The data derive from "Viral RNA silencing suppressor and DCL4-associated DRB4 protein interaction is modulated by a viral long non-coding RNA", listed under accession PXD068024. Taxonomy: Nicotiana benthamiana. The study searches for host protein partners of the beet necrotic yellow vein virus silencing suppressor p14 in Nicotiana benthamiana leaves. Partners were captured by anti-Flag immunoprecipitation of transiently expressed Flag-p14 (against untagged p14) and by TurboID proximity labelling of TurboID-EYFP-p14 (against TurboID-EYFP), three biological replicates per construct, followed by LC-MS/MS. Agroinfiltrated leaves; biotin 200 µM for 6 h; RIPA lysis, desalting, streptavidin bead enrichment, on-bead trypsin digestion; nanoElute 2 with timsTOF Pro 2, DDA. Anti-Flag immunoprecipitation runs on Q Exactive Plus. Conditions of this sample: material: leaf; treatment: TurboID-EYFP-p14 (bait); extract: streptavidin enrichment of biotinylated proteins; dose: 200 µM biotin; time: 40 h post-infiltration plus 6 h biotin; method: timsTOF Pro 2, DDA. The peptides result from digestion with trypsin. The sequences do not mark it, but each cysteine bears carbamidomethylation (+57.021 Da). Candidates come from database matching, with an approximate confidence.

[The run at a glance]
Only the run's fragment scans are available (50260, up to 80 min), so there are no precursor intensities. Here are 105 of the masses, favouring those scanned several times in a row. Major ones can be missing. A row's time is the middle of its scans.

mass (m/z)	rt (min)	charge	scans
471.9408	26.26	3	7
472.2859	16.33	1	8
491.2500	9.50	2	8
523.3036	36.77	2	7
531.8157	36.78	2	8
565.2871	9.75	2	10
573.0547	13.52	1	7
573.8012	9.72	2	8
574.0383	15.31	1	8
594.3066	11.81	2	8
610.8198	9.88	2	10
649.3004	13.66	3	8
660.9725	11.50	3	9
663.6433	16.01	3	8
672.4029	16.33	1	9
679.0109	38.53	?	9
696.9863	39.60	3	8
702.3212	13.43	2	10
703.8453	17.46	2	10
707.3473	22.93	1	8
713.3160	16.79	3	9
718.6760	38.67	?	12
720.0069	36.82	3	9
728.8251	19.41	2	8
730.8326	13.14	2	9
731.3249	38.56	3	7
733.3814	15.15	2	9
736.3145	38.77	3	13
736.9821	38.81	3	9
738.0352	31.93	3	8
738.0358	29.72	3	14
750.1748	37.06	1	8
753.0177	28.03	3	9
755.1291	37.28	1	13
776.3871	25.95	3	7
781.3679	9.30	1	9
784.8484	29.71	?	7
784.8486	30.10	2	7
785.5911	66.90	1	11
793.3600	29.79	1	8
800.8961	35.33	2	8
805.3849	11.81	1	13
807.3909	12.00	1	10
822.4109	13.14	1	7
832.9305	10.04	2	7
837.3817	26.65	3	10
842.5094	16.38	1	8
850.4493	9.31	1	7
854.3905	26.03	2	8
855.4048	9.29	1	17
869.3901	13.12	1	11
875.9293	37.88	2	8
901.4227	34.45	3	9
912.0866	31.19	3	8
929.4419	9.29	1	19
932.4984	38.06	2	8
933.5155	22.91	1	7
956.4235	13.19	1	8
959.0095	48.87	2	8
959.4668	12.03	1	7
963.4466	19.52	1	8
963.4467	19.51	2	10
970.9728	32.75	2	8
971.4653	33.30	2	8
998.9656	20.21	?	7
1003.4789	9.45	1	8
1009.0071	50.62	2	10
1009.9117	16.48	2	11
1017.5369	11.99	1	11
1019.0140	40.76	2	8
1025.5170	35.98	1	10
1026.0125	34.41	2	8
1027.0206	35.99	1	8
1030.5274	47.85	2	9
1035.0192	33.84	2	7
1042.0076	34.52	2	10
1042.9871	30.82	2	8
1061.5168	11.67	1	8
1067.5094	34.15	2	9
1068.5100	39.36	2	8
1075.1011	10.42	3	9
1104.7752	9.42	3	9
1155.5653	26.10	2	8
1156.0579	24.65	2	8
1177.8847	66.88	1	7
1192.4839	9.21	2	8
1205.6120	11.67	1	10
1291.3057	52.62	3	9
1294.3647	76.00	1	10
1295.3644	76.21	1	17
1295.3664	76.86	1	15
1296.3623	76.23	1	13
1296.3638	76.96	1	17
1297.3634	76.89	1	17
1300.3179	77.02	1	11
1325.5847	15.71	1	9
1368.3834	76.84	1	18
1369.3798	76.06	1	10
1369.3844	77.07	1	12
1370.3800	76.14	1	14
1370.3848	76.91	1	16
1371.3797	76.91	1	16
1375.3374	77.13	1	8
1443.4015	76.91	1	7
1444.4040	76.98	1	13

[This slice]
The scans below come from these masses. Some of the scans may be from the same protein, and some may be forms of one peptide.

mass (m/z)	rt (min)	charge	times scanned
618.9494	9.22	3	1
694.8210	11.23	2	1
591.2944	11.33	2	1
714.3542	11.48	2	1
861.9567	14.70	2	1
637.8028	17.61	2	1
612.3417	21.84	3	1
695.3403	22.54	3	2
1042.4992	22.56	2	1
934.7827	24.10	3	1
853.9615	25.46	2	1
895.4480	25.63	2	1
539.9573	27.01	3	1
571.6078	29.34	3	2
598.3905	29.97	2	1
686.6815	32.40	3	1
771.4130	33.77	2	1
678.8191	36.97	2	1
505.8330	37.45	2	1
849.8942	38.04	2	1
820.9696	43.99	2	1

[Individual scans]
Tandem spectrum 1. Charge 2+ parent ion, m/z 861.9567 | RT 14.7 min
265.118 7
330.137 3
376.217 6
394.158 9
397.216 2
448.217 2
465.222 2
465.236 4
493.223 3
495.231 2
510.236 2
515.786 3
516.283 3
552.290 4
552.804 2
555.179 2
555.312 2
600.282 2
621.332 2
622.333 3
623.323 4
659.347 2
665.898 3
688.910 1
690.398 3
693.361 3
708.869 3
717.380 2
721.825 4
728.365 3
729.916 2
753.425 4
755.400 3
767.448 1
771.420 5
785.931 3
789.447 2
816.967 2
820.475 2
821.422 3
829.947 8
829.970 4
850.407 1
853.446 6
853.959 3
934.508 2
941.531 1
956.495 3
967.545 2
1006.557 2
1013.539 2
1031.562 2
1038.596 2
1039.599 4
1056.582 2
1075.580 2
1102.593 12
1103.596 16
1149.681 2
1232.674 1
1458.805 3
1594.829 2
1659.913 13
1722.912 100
Best candidate: YTEVKPALQAM[Oxidation]VSAAK
Assignment confidence: confident
Interpreted peaks:
265.118 7 b2
330.137 3 none
376.217 6 y4
394.158 9 b3
397.216 2 none
448.217 2 none
465.222 2 none
465.236 4 a4
493.223 3 b4
495.231 2 none
510.236 2 none
515.786 3 b9^2
516.283 3 b9^2+i
552.290 4 none
552.804 2 none
555.179 2 none
555.312 2 none
600.282 2 none
621.332 2 b5
622.333 3 y6
623.323 4 none
659.347 2 none
665.898 3 none
688.910 1 none
690.398 3 none
693.361 3 y7
708.869 3 b13-H2O^2
717.380 2 none
721.825 4 none
728.365 3 none
729.916 2 y14^2
753.425 4 none
755.400 3 none
767.448 1 none
771.420 5 y15-H2O^2
785.931 3 none
789.447 2 none
816.967 2 none
820.475 2 none
821.422 3 y8
829.947 8 none
829.970 4 none
850.407 1 none
853.446 6 p-NH3^2
853.959 3 none
934.508 2 y9
941.531 1 none
956.495 3 none
967.545 2 none
1006.557 2 none
1013.539 2 b9-NH3
1031.562 2 none
1038.596 2 y11-CH4SO
1039.599 4 none
1056.582 2 none
1075.580 2 none
1102.593 12 y11
1103.596 16 y11+i
1149.681 2 none
1232.674 1 none
1458.805 3 y14
1594.829 2 none
1659.913 13 none
1722.912 100 p

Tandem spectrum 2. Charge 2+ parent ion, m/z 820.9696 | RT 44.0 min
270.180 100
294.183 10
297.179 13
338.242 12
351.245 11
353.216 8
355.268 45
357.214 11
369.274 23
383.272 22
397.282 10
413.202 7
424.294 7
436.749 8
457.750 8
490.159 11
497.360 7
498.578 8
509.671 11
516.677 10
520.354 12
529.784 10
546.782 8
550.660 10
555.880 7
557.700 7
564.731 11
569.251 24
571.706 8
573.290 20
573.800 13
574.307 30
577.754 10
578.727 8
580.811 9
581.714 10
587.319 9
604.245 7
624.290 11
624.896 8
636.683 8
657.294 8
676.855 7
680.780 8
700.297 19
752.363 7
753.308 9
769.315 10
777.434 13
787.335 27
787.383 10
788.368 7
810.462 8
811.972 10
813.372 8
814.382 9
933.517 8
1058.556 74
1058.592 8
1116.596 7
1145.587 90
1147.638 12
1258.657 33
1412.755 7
Best candidate: VIGIISPIDQDMLVK
Assignment confidence: probable
Interpreted peaks:
270.180 100 b3
294.183 10 none
297.179 13 none
338.242 12 none
351.245 11 none
353.216 8 none
355.268 45 a4
357.214 11 none
369.274 23 none
383.272 22 b4
397.282 10 internal IGII
413.202 7 internal SPID
424.294 7 none
436.749 8 none
457.750 8 none
490.159 11 internal DQDM
497.360 7 none
498.578 8 none
509.671 11 none
516.677 10 none
520.354 12 none
529.784 10 y9^2
546.782 8 none
550.660 10 none
555.880 7 none
557.700 7 none
564.731 11 none
569.251 24 none
571.706 8 none
573.290 20 y10^2
573.800 13 none
574.307 30 none
577.754 10 none
578.727 8 none
580.811 9 none
581.714 10 none
587.319 9 y5-H2O
604.245 7 none
624.290 11 none
624.896 8 none
636.683 8 none
657.294 8 none
676.855 7 none
680.780 8 none
700.297 19 internal PIDQDM
752.363 7 none
753.308 9 none
769.315 10 none
777.434 13 none
787.335 27 none
787.383 10 none
788.368 7 none
810.462 8 none
811.972 10 p-H2O^2
813.372 8 none
814.382 9 none
933.517 8 none
1058.556 74 y9
1058.592 8 none
1116.596 7 none
1145.587 90 y10
1147.638 12 none
1258.657 33 y11
1412.755 7 none

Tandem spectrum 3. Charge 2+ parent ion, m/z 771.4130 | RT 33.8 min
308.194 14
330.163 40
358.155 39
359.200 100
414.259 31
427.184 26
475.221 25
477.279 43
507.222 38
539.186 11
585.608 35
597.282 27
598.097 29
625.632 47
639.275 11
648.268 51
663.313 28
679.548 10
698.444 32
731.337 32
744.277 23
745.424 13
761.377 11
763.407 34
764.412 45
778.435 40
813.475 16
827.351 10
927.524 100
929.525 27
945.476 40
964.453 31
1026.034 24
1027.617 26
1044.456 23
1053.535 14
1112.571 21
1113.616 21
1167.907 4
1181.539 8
Best candidate: LDEASVNDLLIPSR
Assignment confidence: probable
Interpreted peaks:
308.194 14 none
330.163 40 a3
358.155 39 b3
359.200 100 y3
414.259 31 none
427.184 26 none
475.221 25 none
477.279 43 none
507.222 38 none
539.186 11 none
585.608 35 none
597.282 27 b6-H2O
598.097 29 none
625.632 47 none
639.275 11 none
648.268 51 none
663.313 28 none
679.548 10 none
698.444 32 y6
731.337 32 none
744.277 23 none
745.424 13 none
761.377 11 none
763.407 34 none
764.412 45 none
778.435 40 none
813.475 16 y7
827.351 10 b8-NH3
927.524 100 y8
929.525 27 none
945.476 40 none
964.453 31 none
1026.034 24 none
1027.617 26 none
1044.456 23 none
1053.535 14 none
1112.571 21 none
1113.616 21 y10
1167.907 4 none
1181.539 8 none

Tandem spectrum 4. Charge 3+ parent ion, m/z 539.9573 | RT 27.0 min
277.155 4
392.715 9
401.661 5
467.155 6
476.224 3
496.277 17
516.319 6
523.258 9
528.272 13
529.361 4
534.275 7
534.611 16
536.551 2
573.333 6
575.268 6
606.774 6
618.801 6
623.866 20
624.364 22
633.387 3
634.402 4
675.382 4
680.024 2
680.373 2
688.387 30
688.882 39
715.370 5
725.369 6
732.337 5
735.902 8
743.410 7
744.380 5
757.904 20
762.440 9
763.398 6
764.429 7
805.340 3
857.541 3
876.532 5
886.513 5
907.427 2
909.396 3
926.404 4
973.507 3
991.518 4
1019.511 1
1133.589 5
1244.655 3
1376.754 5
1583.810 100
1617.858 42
Best candidate: NQETNRLEYLIPK
Assignment confidence: probable
Interpreted peaks:
277.155 4 none
392.715 9 none
401.661 5 none
467.155 6 none
476.224 3 none
496.277 17 none
516.319 6 y8^2
523.258 9 none
528.272 13 none
529.361 4 none
534.275 7 p-NH3^3
534.611 16 none
536.551 2 none
573.333 6 y9^2
575.268 6 none
606.774 6 none
618.801 6 none
623.866 20 y10^2
624.364 22 y10^2+i
633.387 3 y5
634.402 4 none
675.382 4 none
680.024 2 none
680.373 2 none
688.387 30 y11^2
688.882 39 none
715.370 5 none
725.369 6 none
732.337 5 none
735.902 8 none
743.410 7 y12-H2O^2
744.380 5 none
757.904 20 none
762.440 9 y6
763.398 6 none
764.429 7 none
805.340 3 none
857.541 3 none
876.532 5 none
886.513 5 none
907.427 2 none
909.396 3 none
926.404 4 none
973.507 3 none
991.518 4 none
1019.511 1 none
1133.589 5 none
1244.655 3 none
1376.754 5 none
1583.810 100 none
1617.858 42 p

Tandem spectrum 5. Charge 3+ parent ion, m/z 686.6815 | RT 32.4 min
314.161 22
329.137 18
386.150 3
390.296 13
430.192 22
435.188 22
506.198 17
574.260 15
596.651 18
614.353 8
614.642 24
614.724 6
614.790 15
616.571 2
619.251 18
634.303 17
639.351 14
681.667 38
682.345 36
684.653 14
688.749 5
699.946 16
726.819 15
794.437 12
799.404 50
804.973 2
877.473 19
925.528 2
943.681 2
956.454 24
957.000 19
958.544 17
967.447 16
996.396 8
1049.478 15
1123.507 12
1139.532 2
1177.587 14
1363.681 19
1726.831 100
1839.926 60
Best candidate: FALESFWDGKSSAEDLKK
Assignment confidence: probable
Interpreted peaks:
314.161 22 none
329.137 18 none
386.150 3 none
390.296 13 none
430.192 22 none
435.188 22 none
506.198 17 none
574.260 15 none
596.651 18 none
614.353 8 y5-H2O
614.642 24 none
614.724 6 none
614.790 15 none
616.571 2 none
619.251 18 none
634.303 17 none
639.351 14 none
681.667 38 none
682.345 36 y12^2
684.653 14 none
688.749 5 none
699.946 16 none
726.819 15 none
794.437 12 none
799.404 50 y14^2
804.973 2 none
877.473 19 y8
925.528 2 none
943.681 2 none
956.454 24 b17^2
957.000 19 none
958.544 17 none
967.447 16 none
996.396 8 none
1049.478 15 none
1123.507 12 none
1139.532 2 none
1177.587 14 y11
1363.681 19 y12
1726.831 100 y15
1839.926 60 y16

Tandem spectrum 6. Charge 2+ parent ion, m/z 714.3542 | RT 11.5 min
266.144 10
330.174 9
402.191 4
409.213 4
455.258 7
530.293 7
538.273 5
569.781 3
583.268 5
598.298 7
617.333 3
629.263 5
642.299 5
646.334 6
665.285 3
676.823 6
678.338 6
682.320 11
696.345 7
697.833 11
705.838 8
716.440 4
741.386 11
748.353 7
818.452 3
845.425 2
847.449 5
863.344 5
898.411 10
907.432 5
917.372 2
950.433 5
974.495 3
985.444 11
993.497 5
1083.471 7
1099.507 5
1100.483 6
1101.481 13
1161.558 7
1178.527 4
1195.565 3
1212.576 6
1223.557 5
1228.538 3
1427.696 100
Best candidate: SKLNSSEVFDSSK
Assignment confidence: confident
Interpreted peaks:
266.144 10 none
330.174 9 none
402.191 4 none
409.213 4 none
455.258 7 none
530.293 7 b5
538.273 5 none
569.781 3 none
583.268 5 y5
598.298 7 none
617.333 3 b6
629.263 5 none
642.299 5 none
646.334 6 none
665.285 3 none
676.823 6 none
678.338 6 none
682.320 11 none
696.345 7 none
697.833 11 none
705.838 8 p-NH3^2
716.440 4 none
741.386 11 none
748.353 7 none
818.452 3 none
845.425 2 b8
847.449 5 none
863.344 5 none
898.411 10 y8
907.432 5 none
917.372 2 none
950.433 5 none
974.495 3 b9-H2O
985.444 11 y9
993.497 5 none
1083.471 7 none
1099.507 5 y10
1100.483 6 none
1101.481 13 none
1161.558 7 none
1178.527 4 none
1195.565 3 y11-NH3
1212.576 6 y11
1223.557 5 none
1228.538 3 none
1427.696 100 p

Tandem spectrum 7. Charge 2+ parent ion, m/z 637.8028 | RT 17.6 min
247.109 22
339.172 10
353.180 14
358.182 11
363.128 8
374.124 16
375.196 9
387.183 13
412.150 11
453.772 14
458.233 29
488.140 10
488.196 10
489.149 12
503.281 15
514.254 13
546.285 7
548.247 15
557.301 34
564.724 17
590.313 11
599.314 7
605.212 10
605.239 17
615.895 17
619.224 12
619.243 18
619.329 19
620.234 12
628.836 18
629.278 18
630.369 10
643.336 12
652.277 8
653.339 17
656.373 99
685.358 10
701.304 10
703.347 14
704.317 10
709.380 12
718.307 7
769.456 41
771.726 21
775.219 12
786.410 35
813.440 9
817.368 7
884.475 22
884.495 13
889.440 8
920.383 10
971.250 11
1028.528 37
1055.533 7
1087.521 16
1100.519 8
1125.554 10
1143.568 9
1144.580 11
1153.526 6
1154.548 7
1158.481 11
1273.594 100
Best candidate: MDGSDIVVEGPR
Assignment confidence: confident
Interpreted peaks:
247.109 22 none
339.172 10 none
353.180 14 none
358.182 11 none
363.128 8 none
374.124 16 none
375.196 9 none
387.183 13 none
412.150 11 none
453.772 14 none
458.233 29 y4
488.140 10 b5-H2O
488.196 10 none
489.149 12 none
503.281 15 none
514.254 13 none
546.285 7 none
548.247 15 none
557.301 34 y5
564.724 17 none
590.313 11 none
599.314 7 none
605.212 10 none
605.239 17 none
615.895 17 none
619.224 12 none
619.243 18 b6
619.329 19 none
620.234 12 none
628.836 18 none
629.278 18 none
630.369 10 none
643.336 12 none
652.277 8 none
653.339 17 none
656.373 99 y6
685.358 10 none
701.304 10 none
703.347 14 none
704.317 10 none
709.380 12 none
718.307 7 b7
769.456 41 y7
771.726 21 none
775.219 12 none
786.410 35 none
813.440 9 none
817.368 7 b8
884.475 22 y8
884.495 13 none
889.440 8 none
920.383 10 none
971.250 11 none
1028.528 37 y10
1055.533 7 none
1087.521 16 none
1100.519 8 none
1125.554 10 y11-H2O
1143.568 9 y11
1144.580 11 y11+i
1153.526 6 none
1154.548 7 none
1158.481 11 none
1273.594 100 none

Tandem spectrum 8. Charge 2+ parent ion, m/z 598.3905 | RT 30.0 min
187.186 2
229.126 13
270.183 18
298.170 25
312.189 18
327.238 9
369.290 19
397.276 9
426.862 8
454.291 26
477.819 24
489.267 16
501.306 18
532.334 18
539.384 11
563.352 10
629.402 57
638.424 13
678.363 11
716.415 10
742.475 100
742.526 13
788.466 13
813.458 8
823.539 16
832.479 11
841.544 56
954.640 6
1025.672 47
Best candidate: AVALVLPSLKGK
Assignment confidence: probable
Interpreted peaks:
187.186 2 none
229.126 13 none
270.183 18 none
298.170 25 none
312.189 18 none
327.238 9 none
369.290 19 none
397.276 9 none
426.862 8 none
454.291 26 none
477.819 24 y9^2
489.267 16 none
501.306 18 none
532.334 18 none
539.384 11 none
563.352 10 none
629.402 57 y6
638.424 13 none
678.363 11 none
716.415 10 none
742.475 100 y7
742.526 13 none
788.466 13 none
813.458 8 none
823.539 16 y8-H2O
832.479 11 none
841.544 56 y8
954.640 6 y9
1025.672 47 y10

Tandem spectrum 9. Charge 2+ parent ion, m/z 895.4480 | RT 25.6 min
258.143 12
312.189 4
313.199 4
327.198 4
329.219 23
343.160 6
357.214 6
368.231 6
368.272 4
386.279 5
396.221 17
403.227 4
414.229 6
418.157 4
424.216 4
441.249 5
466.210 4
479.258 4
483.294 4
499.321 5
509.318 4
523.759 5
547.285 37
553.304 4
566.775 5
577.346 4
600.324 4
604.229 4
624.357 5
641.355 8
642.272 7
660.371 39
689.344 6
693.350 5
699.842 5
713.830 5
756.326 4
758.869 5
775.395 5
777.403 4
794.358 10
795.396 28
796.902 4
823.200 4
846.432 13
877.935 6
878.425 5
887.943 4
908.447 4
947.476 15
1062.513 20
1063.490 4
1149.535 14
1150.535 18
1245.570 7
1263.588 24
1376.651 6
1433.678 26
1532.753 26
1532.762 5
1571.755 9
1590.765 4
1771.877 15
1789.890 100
Best candidate: SIGVGINSDTADIGSEVR
Assignment confidence: confident
Interpreted peaks:
258.143 12 b3
312.189 4 none
313.199 4 none
327.198 4 none
329.219 23 a4
343.160 6 none
357.214 6 b4
368.231 6 none
368.272 4 none
386.279 5 none
396.221 17 b5-H2O
403.227 4 y3
414.229 6 b5
418.157 4 internal NSDT
424.216 4 none
441.249 5 none
466.210 4 none
479.258 4 none
483.294 4 none
499.321 5 none
509.318 4 b6-H2O
523.759 5 none
547.285 37 y5
553.304 4 none
566.775 5 none
577.346 4 none
600.324 4 none
604.229 4 none
624.357 5 none
641.355 8 b7
642.272 7 none
660.371 39 y6
689.344 6 none
693.350 5 none
699.842 5 none
713.830 5 none
756.326 4 none
758.869 5 none
775.395 5 y7
777.403 4 none
794.358 10 none
795.396 28 y16^2
796.902 4 none
823.200 4 none
846.432 13 y8
877.935 6 none
878.425 5 none
887.943 4 none
908.447 4 none
947.476 15 y9
1062.513 20 y10
1063.490 4 none
1149.535 14 y11
1150.535 18 y11+i
1245.570 7 y12-H2O
1263.588 24 y12
1376.651 6 y13
1433.678 26 y14
1532.753 26 y15
1532.762 5 none
1571.755 9 y16-H2O
1590.765 4 none
1771.877 15 none
1789.890 100 p

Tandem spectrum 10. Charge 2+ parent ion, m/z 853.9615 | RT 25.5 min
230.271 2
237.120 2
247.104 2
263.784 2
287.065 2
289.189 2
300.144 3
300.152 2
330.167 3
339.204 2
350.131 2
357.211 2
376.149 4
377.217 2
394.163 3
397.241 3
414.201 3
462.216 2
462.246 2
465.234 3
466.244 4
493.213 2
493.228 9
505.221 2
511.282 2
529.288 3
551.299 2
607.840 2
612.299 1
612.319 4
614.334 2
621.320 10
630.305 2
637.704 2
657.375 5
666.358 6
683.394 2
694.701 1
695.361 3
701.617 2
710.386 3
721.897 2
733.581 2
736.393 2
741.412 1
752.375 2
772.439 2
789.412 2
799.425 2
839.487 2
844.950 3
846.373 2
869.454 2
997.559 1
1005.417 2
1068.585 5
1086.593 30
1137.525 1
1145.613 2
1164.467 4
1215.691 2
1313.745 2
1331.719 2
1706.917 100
Against scan 1, the neutral mass is about 15.99 Da lighter. Shared peaks include scan 1's b3, b4 and b5. Shifted by that mass: scan 1's y11 to 1086.593.
Best candidate: YTEVKPALQAMVSAAK
Assignment confidence: confident
Interpreted peaks:
230.271 2 none
237.120 2 a2
247.104 2 b2-H2O
263.784 2 none
287.065 2 none
289.189 2 y3
300.144 3 none
300.152 2 none
330.167 3 internal TEV
339.204 2 internal EVK-H2O
350.131 2 none
357.211 2 internal EVK
376.149 4 b3-H2O
377.217 2 none
394.163 3 b3
397.241 3 none
414.201 3 none
462.216 2 none
462.246 2 none
465.234 3 a4
466.244 4 none
493.213 2 none
493.228 9 b4
505.221 2 none
511.282 2 none
529.288 3 none
551.299 2 b10^2
607.840 2 y12^2
612.299 1 none
612.319 4 internal PALQAM
614.334 2 none
621.320 10 b5
630.305 2 none
637.704 2 none
657.375 5 y13^2
666.358 6 b12^2
683.394 2 none
694.701 1 none
695.361 3 none
701.617 2 none
710.386 3 none
721.897 2 y14^2
733.581 2 none
736.393 2 b14-H2O^2
741.412 1 none
752.375 2 none
772.439 2 y15^2
789.412 2 b7
799.425 2 none
839.487 2 none
844.950 3 p-H2O^2
846.373 2 none
869.454 2 none
997.559 1 none
1005.417 2 none
1068.585 5 y11-H2O
1086.593 30 y11
1137.525 1 none
1145.613 2 none
1164.467 4 none
1215.691 2 none
1313.745 2 y13
1331.719 2 b12
1706.917 100 p

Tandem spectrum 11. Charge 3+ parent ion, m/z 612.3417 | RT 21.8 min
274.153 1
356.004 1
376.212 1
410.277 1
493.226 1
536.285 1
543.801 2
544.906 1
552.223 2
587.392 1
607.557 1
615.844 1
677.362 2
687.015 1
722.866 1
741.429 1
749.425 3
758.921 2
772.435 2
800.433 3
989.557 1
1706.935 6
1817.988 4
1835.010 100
Best candidate: KYTEVKPALQAMVSAAK
Assignment confidence: probable
Interpreted peaks:
274.153 1 b2-H2O
356.004 1 none
376.212 1 y4
410.277 1 none
493.226 1 none
536.285 1 none
543.801 2 y11^2
544.906 1 none
552.223 2 none
587.392 1 none
607.557 1 none
615.844 1 none
677.362 2 y7
687.015 1 none
722.866 1 none
741.429 1 none
749.425 3 b6
758.921 2 none
772.435 2 y15^2
800.433 3 b15-H2O^2
989.557 1 y10
1706.935 6 y16
1817.988 4 none
1835.010 100 none

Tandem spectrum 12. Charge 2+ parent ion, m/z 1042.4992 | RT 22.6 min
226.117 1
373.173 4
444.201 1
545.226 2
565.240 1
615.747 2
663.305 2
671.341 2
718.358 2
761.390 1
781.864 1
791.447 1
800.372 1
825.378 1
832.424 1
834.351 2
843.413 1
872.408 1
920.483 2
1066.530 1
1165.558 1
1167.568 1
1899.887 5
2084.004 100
Best candidate: ALAGDKDEAFFSASAAAQASR
Assignment confidence: probable
Interpreted peaks:
226.117 1 none
373.173 4 none
444.201 1 none
545.226 2 none
565.240 1 none
615.747 2 none
663.305 2 none
671.341 2 b7
718.358 2 none
761.390 1 y8
781.864 1 none
791.447 1 none
800.372 1 b8
825.378 1 none
832.424 1 y9
834.351 2 none
843.413 1 none
872.408 1 none
920.483 2 none
1066.530 1 y11
1165.558 1 b11
1167.568 1 none
1899.887 5 y19
2084.004 100 p

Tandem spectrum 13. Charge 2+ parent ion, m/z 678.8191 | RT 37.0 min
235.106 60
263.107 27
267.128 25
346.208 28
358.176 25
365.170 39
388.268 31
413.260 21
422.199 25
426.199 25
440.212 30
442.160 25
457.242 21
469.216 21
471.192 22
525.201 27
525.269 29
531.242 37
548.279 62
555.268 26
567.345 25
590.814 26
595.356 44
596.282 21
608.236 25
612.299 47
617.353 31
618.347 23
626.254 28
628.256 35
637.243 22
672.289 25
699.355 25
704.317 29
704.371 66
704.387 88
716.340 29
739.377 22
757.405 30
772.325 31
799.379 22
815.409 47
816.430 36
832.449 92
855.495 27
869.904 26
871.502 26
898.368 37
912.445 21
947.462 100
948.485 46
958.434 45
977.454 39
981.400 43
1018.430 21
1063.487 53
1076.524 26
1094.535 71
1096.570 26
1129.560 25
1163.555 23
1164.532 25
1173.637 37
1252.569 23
Best candidate: DFFDQSLDEIK
Assignment confidence: confident
Interpreted peaks:
235.106 60 a2
263.107 27 b2
267.128 25 none
346.208 28 none
358.176 25 none
365.170 39 none
388.268 31 none
413.260 21 none
422.199 25 none
426.199 25 none
440.212 30 none
442.160 25 none
457.242 21 none
469.216 21 none
471.192 22 none
525.201 27 b4
525.269 29 none
531.242 37 none
548.279 62 none
555.268 26 none
567.345 25 none
590.814 26 none
595.356 44 none
596.282 21 none
608.236 25 none
612.299 47 y10-H2O^2
617.353 31 y5
618.347 23 none
626.254 28 none
628.256 35 none
637.243 22 none
672.289 25 none
699.355 25 none
704.317 29 none
704.371 66 none
704.387 88 y6
716.340 29 none
739.377 22 none
757.405 30 none
772.325 31 none
799.379 22 none
815.409 47 y7-NH3
816.430 36 none
832.449 92 y7
855.495 27 none
869.904 26 none
871.502 26 none
898.368 37 none
912.445 21 none
947.462 100 y8
948.485 46 none
958.434 45 none
977.454 39 none
981.400 43 none
1018.430 21 none
1063.487 53 none
1076.524 26 y9-H2O
1094.535 71 y9
1096.570 26 none
1129.560 25 none
1163.555 23 none
1164.532 25 none
1173.637 37 none
1252.569 23 none

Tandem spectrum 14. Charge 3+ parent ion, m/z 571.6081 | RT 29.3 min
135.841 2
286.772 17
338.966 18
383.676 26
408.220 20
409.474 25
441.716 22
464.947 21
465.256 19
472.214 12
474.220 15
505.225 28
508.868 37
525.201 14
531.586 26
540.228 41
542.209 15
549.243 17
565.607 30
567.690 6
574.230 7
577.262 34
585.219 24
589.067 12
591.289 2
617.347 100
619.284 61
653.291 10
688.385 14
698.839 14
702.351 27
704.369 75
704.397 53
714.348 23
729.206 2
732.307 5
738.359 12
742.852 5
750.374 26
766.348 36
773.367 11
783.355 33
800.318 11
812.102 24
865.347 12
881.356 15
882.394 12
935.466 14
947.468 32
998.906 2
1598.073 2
Against scan 13, the neutral mass is about 356.18 Da heavier. Recurring here: scan 13's y5 and y8. Moved by the same mass: that scan's b2 to 619.284 (b5 here).
Best candidate: NNKDFFDQSLDEIK
Assignment confidence: probable
Interpreted peaks:
135.841 2 none
286.772 17 none
338.966 18 none
383.676 26 b6^2
408.220 20 none
409.474 25 none
441.716 22 none
464.947 21 none
465.256 19 none
472.214 12 b4
474.220 15 none
505.225 28 b8^2
508.868 37 none
525.201 14 none
531.586 26 none
540.228 41 b9-NH3^2
542.209 15 none
549.243 17 none
565.607 30 p-H2O^3
567.690 6 none
574.230 7 none
577.262 34 none
585.219 24 none
589.067 12 none
591.289 2 a5
617.347 100 y5
619.284 61 b5
653.291 10 none
688.385 14 none
698.839 14 none
702.351 27 none
704.369 75 y6
704.397 53 none
714.348 23 none
729.206 2 none
732.307 5 none
738.359 12 a6
742.852 5 none
750.374 26 none
766.348 36 b6
773.367 11 none
783.355 33 none
800.318 11 none
812.102 24 none
865.347 12 none
881.356 15 none
882.394 12 none
935.466 14 none
947.468 32 y8
998.906 2 none
1598.073 2 none

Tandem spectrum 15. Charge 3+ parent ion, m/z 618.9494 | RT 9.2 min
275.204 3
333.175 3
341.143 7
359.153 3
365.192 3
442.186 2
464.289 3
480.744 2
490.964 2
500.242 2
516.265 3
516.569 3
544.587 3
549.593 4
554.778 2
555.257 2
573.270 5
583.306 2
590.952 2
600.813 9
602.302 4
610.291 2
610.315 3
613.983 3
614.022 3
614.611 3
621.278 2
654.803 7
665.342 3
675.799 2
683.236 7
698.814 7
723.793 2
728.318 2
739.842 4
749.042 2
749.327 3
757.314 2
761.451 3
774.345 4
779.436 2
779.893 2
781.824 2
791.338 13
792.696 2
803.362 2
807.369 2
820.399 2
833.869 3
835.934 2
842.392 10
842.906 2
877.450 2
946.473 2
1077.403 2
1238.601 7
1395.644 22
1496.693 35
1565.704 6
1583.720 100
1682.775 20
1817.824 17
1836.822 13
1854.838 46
Best candidate: GDVSTSYDHDISSTDKK
Assignment confidence: confident
Interpreted peaks:
275.204 3 y2
333.175 3 y6^2
341.143 7 b4-H2O
359.153 3 b4
365.192 3 none
442.186 2 b5-H2O
464.289 3 none
480.744 2 none
490.964 2 none
500.242 2 none
516.265 3 none
516.569 3 none
544.587 3 none
549.593 4 none
554.778 2 none
555.257 2 none
573.270 5 y10^2
583.306 2 none
590.952 2 none
600.813 9 none
602.302 4 none
610.291 2 none
610.315 3 none
613.983 3 none
614.022 3 none
614.611 3 none
621.278 2 none
654.803 7 y11^2
665.342 3 y6
675.799 2 none
683.236 7 none
698.814 7 none
723.793 2 none
728.318 2 none
739.842 4 y13-H2O^2
749.042 2 none
749.327 3 none
757.314 2 none
761.451 3 none
774.345 4 none
779.436 2 none
779.893 2 none
781.824 2 none
791.338 13 none
792.696 2 none
803.362 2 none
807.369 2 none
820.399 2 none
833.869 3 none
835.934 2 none
842.392 10 none
842.906 2 none
877.450 2 none
946.473 2 none
1077.403 2 b10
1238.601 7 none
1395.644 22 y12
1496.693 35 y13
1565.704 6 y14-H2O
1583.720 100 y14
1682.775 20 y15
1817.824 17 none
1836.822 13 none
1854.838 46 none

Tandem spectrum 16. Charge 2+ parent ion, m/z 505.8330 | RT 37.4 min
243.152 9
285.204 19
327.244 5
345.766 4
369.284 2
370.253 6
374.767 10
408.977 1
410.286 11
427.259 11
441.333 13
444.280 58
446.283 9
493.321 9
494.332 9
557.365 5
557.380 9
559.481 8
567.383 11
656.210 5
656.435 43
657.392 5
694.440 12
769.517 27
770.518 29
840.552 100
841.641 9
Relative to scan 8, the neutral mass is about 185.11 Da lighter. Moved by the same mass: that scan's y6 to 444.280 (y4 here), y7 to 557.365 (y5 here), y8 to 656.435 (y6 here), y9 to 769.517 (y7 here), y10 to 840.552 (y8 here).
Best candidate: AVALVLPSLK
Assignment confidence: confident
Interpreted peaks:
243.152 9 none
285.204 19 none
327.244 5 none
345.766 4 none
369.284 2 none
370.253 6 none
374.767 10 none
408.977 1 none
410.286 11 none
427.259 11 none
441.333 13 none
444.280 58 y4
446.283 9 none
493.321 9 none
494.332 9 none
557.365 5 y5
557.380 9 none
559.481 8 none
567.383 11 b6
656.210 5 none
656.435 43 y6
657.392 5 none
694.440 12 none
769.517 27 y7
770.518 29 none
840.552 100 y8
841.641 9 none

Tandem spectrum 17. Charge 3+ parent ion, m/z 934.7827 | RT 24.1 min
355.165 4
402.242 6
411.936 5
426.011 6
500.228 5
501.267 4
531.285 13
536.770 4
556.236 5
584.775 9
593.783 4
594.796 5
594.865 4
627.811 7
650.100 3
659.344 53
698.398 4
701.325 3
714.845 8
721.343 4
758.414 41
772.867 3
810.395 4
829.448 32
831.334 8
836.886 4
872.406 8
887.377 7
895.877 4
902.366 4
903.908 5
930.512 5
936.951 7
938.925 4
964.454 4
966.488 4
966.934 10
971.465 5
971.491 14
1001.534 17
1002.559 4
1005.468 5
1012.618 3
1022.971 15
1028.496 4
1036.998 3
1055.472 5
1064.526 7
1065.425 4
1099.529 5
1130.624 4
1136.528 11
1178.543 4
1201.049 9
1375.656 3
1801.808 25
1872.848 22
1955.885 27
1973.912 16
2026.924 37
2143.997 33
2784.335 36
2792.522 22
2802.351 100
Best candidate: IASAREEDVGASLEDEEATAVQEQVR
Assignment confidence: confident
Interpreted peaks:
355.165 4 none
402.242 6 y3
411.936 5 none
426.011 6 none
500.228 5 none
501.267 4 y9^2
531.285 13 y4
536.770 4 none
556.236 5 none
584.775 9 b12-H2O^2
593.783 4 b12^2
594.796 5 none
594.865 4 none
627.811 7 none
650.100 3 none
659.344 53 y5
698.398 4 none
701.325 3 none
714.845 8 b14^2
721.343 4 none
758.414 41 y6
772.867 3 none
810.395 4 none
829.448 32 y7
831.334 8 none
836.886 4 b16^2
872.406 8 b8
887.377 7 none
895.877 4 none
902.366 4 none
903.908 5 none
930.512 5 y8
936.951 7 none
938.925 4 none
964.454 4 none
966.488 4 none
966.934 10 none
971.465 5 none
971.491 14 b9
1001.534 17 y9
1002.559 4 none
1005.468 5 none
1012.618 3 none
1022.971 15 b20^2
1028.496 4 b10
1036.998 3 none
1055.472 5 none
1064.526 7 none
1065.425 4 none
1099.529 5 b11
1130.624 4 none
1136.528 11 b22^2
1178.543 4 none
1201.049 9 b23^2
1375.656 3 none
1801.808 25 b17
1872.848 22 b18
1955.885 27 b19-H2O
1973.912 16 b19
2026.924 37 b20-H2O
2143.997 33 b21
2784.335 36 none
2792.522 22 none
2802.351 100 none

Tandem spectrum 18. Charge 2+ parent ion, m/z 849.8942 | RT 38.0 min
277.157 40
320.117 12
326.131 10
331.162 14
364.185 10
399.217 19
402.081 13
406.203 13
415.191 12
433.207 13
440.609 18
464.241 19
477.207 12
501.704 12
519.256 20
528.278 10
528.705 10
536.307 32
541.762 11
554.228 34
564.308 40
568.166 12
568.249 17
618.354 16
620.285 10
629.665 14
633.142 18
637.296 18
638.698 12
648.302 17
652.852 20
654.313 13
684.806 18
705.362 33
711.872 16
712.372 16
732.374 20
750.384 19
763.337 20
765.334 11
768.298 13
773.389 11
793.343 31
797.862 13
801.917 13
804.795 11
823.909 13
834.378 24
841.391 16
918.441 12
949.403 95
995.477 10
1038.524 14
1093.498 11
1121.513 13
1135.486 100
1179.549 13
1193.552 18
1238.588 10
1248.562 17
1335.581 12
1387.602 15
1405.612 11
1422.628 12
Best candidate: IYSSLWDADDWATR
Assignment confidence: confident
Interpreted peaks:
277.157 40 b2
320.117 12 none
326.131 10 none
331.162 14 none
364.185 10 b3
399.217 19 none
402.081 13 none
406.203 13 none
415.191 12 none
433.207 13 b4-H2O
440.609 18 none
464.241 19 none
477.207 12 none
501.704 12 none
519.256 20 none
528.278 10 none
528.705 10 none
536.307 32 a5
541.762 11 none
554.228 34 none
564.308 40 b5
568.166 12 none
568.249 17 y9^2
618.354 16 none
620.285 10 none
629.665 14 none
633.142 18 none
637.296 18 none
638.698 12 none
648.302 17 y5
652.852 20 none
654.313 13 none
684.806 18 none
705.362 33 none
711.872 16 none
712.372 16 none
732.374 20 b6-H2O
750.384 19 b6
763.337 20 y6
765.334 11 none
768.298 13 none
773.389 11 none
793.343 31 y13^2
797.862 13 none
801.917 13 none
804.795 11 none
823.909 13 none
834.378 24 y7
841.391 16 p-NH3^2
918.441 12 b8-H2O
949.403 95 y8
995.477 10 none
1038.524 14 none
1093.498 11 none
1121.513 13 none
1135.486 100 y9
1179.549 13 none
1193.552 18 none
1238.588 10 none
1248.562 17 y10
1335.581 12 y11
1387.602 15 none
1405.612 11 b12-H2O
1422.628 12 y12

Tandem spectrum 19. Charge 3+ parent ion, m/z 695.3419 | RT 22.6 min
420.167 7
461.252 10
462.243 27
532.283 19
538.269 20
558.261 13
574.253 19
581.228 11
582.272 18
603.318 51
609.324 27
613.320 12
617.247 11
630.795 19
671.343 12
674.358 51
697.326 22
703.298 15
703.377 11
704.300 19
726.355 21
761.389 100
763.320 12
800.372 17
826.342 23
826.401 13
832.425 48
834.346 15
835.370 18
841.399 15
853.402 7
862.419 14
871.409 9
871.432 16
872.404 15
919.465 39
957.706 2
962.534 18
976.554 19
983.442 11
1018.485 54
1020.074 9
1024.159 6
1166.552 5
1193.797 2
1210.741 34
Same neutral mass as scan 12, at another charge and at about the same time. Recurring here: scan 12's b7, b8, y8 and y9.
Best candidate: ALAGDKDEAFFSASAAAQASR
Assignment confidence: confident
Interpreted peaks:
420.167 7 none
461.252 10 y4
462.243 27 none
532.283 19 y5
538.269 20 none
558.261 13 none
574.253 19 none
581.228 11 none
582.272 18 none
603.318 51 y6
609.324 27 none
613.320 12 none
617.247 11 none
630.795 19 none
671.343 12 b7
674.358 51 y7
697.326 22 b14-NH3^2
703.298 15 none
703.377 11 none
704.300 19 none
726.355 21 none
761.389 100 y8
763.320 12 none
800.372 17 b8
826.342 23 none
826.401 13 none
832.425 48 y9
834.346 15 none
835.370 18 none
841.399 15 none
853.402 7 b9-H2O
862.419 14 none
871.409 9 b9
871.432 16 none
872.404 15 none
919.465 39 y10
957.706 2 none
962.534 18 none
976.554 19 none
983.442 11 none
1018.485 54 b10
1020.074 9 none
1024.159 6 none
1166.552 5 none
1193.797 2 none
1210.741 34 none

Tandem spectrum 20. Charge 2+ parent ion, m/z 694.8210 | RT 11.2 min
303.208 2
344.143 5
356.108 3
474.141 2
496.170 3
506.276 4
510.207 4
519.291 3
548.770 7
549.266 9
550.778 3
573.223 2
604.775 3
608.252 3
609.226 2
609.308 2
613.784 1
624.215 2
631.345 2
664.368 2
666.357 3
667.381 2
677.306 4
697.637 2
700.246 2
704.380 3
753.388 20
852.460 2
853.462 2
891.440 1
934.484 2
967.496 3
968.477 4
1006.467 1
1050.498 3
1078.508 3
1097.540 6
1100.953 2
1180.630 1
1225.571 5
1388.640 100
Best candidate: YEEDVSFSEKR
Assignment confidence: confident
Interpreted peaks:
303.208 2 y2
344.143 5 internal EDV
356.108 3 none
474.141 2 none
496.170 3 none
506.276 4 none
510.207 4 none
519.291 3 y4
548.770 7 y9^2
549.266 9 none
550.778 3 none
573.223 2 none
604.775 3 y10-NH3^2
608.252 3 none
609.226 2 none
609.308 2 none
613.784 1 none
624.215 2 none
631.345 2 none
664.368 2 none
666.357 3 y5
667.381 2 none
677.306 4 none
697.637 2 none
700.246 2 none
704.380 3 none
753.388 20 y6
852.460 2 y7
853.462 2 y7+i
891.440 1 none
934.484 2 none
967.496 3 y8
968.477 4 none
1006.467 1 none
1050.498 3 none
1078.508 3 y9-H2O
1097.540 6 none
1100.953 2 none
1180.630 1 none
1225.571 5 y10
1388.640 100 p

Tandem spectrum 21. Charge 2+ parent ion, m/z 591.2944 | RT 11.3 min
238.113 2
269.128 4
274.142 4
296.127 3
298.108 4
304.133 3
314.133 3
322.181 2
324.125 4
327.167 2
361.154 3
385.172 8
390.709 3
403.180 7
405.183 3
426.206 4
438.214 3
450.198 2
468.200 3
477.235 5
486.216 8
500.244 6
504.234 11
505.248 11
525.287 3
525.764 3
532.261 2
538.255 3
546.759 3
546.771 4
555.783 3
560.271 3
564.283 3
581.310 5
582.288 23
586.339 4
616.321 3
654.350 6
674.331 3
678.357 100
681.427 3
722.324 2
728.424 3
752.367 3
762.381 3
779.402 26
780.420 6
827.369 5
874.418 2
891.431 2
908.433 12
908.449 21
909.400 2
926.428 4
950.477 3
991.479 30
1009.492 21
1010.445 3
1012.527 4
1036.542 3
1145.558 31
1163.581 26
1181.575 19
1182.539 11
Best candidate: ATTETPGTTFR
Assignment confidence: confident
Interpreted peaks:
238.113 2 none
269.128 4 none
274.142 4 b3
296.127 3 none
298.108 4 none
304.133 3 none
314.133 3 none
322.181 2 y2
324.125 4 none
327.167 2 none
361.154 3 none
385.172 8 b4-H2O
390.709 3 none
403.180 7 b4
405.183 3 none
426.206 4 none
438.214 3 none
450.198 2 none
468.200 3 none
477.235 5 none
486.216 8 b5-H2O
500.244 6 none
504.234 11 b5
505.248 11 y9^2
525.287 3 none
525.764 3 none
532.261 2 none
538.255 3 none
546.759 3 none
546.771 4 y10-H2O^2
555.783 3 y10^2
560.271 3 none
564.283 3 y5-NH3
581.310 5 y5
582.288 23 p-H2O^2
586.339 4 none
616.321 3 none
654.350 6 none
674.331 3 none
678.357 100 y6
681.427 3 none
722.324 2 none
728.424 3 none
752.367 3 none
762.381 3 y7-NH3
779.402 26 y7
780.420 6 none
827.369 5 none
874.418 2 none
891.431 2 y8-NH3
908.433 12 none
908.449 21 y8
909.400 2 none
926.428 4 none
950.477 3 none
991.479 30 y9-H2O
1009.492 21 y9
1010.445 3 none
1012.527 4 none
1036.542 3 none
1145.558 31 none
1163.581 26 none
1181.575 19 p
1182.539 11 none

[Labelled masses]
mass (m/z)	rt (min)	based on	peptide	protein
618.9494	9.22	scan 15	GDVSTSYDHDISSTDKK	Uncharacterized protein LOC104238498 (A0A1U7XW52)
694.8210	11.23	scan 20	YEEDVSFSEKR	Uncharacterized protein LOC104238498 (A0A1U7XW52)
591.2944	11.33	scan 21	ATTETPGTTFR	Uncharacterized protein LOC104238498 (A0A1U7XW52)
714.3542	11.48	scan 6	SKLNSSEVFDSSK	Uncharacterized protein LOC104238498 (A0A1U7XW52)
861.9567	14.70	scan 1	YTEVKPALQAM[Oxidation]VSAAK	5-methyltetrahydropteroyltriglutamate--homocysteine S-methyltransferase (A0A1U7YNZ6)
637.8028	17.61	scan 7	MDGSDIVVEGPR	PGR5-like protein 1A, chloroplastic (A0A1U7WFU0)
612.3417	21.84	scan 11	KYTEVKPALQAMVSAAK	5-methyltetrahydropteroyltriglutamate--homocysteine S-methyltransferase (A0A1U7YNZ6)
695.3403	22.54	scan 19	ALAGDKDEAFFSASAAAQASR	5-methyltetrahydropteroyltriglutamate--homocysteine S-methyltransferase (A0A1U7YNZ6)
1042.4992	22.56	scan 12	ALAGDKDEAFFSASAAAQASR	5-methyltetrahydropteroyltriglutamate--homocysteine S-methyltransferase (A0A1U7YNZ6)
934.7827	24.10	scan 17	IASAREEDVGASLEDEEATAVQEQVR	Uncharacterized protein LOC104238498 (A0A1U7XW52)
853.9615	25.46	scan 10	YTEVKPALQAMVSAAK	5-methyltetrahydropteroyltriglutamate--homocysteine S-methyltransferase (A0A1U7YNZ6)
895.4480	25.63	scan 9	SIGVGINSDTADIGSEVR	Uncharacterized protein LOC104238498 (A0A1U7XW52)
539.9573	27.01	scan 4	NQETNRLEYLIPK	Uncharacterized protein LOC104238498 (A0A1U7XW52)
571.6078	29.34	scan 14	NNKDFFDQSLDEIK	Uncharacterized protein LOC104238498 (A0A1U7XW52)
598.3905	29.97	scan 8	AVALVLPSLKGK	Glyceraldehyde-3-phosphate dehydrogenase (A0A1U7YMI0)
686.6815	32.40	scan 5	FALESFWDGKSSAEDLKK	5-methyltetrahydropteroyltriglutamate--homocysteine S-methyltransferase (A0A1U7YNZ6)
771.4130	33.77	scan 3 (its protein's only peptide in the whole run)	LDEASVNDLLIPSR	BTB/POZ domain-containing protein NPY1 (A0A1U7YE38) (rests on one peptide)
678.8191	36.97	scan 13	DFFDQSLDEIK	Uncharacterized protein LOC104238498 (A0A1U7XW52)
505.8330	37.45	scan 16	AVALVLPSLK	Glyceraldehyde-3-phosphate dehydrogenase (A0A1U7YMI0)
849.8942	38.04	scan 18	IYSSLWDADDWATR	XTH
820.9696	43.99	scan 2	VIGIISPIDQDMLVK	Uncharacterized protein LOC104238498 (A0A1U7XW52)

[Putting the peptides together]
- Scans 1, 5, 10, 11, 12 and 19: 4 peptides of 5-methyltetrahydropteroyltriglutamate--homocysteine S-methyltransferase (LOC104249971, A0A1U7YNZ6, Nicotiana sylvestris). These scans cover residues 19-36, 367-387 and 739-755 of its 765 residues.
- Scans 2, 4, 6, 9, 13, 14, 15, 17, 20 and 21: 10 peptides of Uncharacterized protein LOC104238498 (LOC104238498, A0A1U7XW52, Nicotiana sylvestris). These scans cover residues 62-72, 179-191, 196-206, 281-297, 624-641, 812-837, 913-926, 1096-1110 and 1128-1140 of its 1191 residues.
- Scans 8 and 16: 2 peptides of Glyceraldehyde-3-phosphate dehydrogenase (LOC104246338, A0A1U7YMI0, Nicotiana sylvestris). These scans cover residues 281-292 of its 401 residues.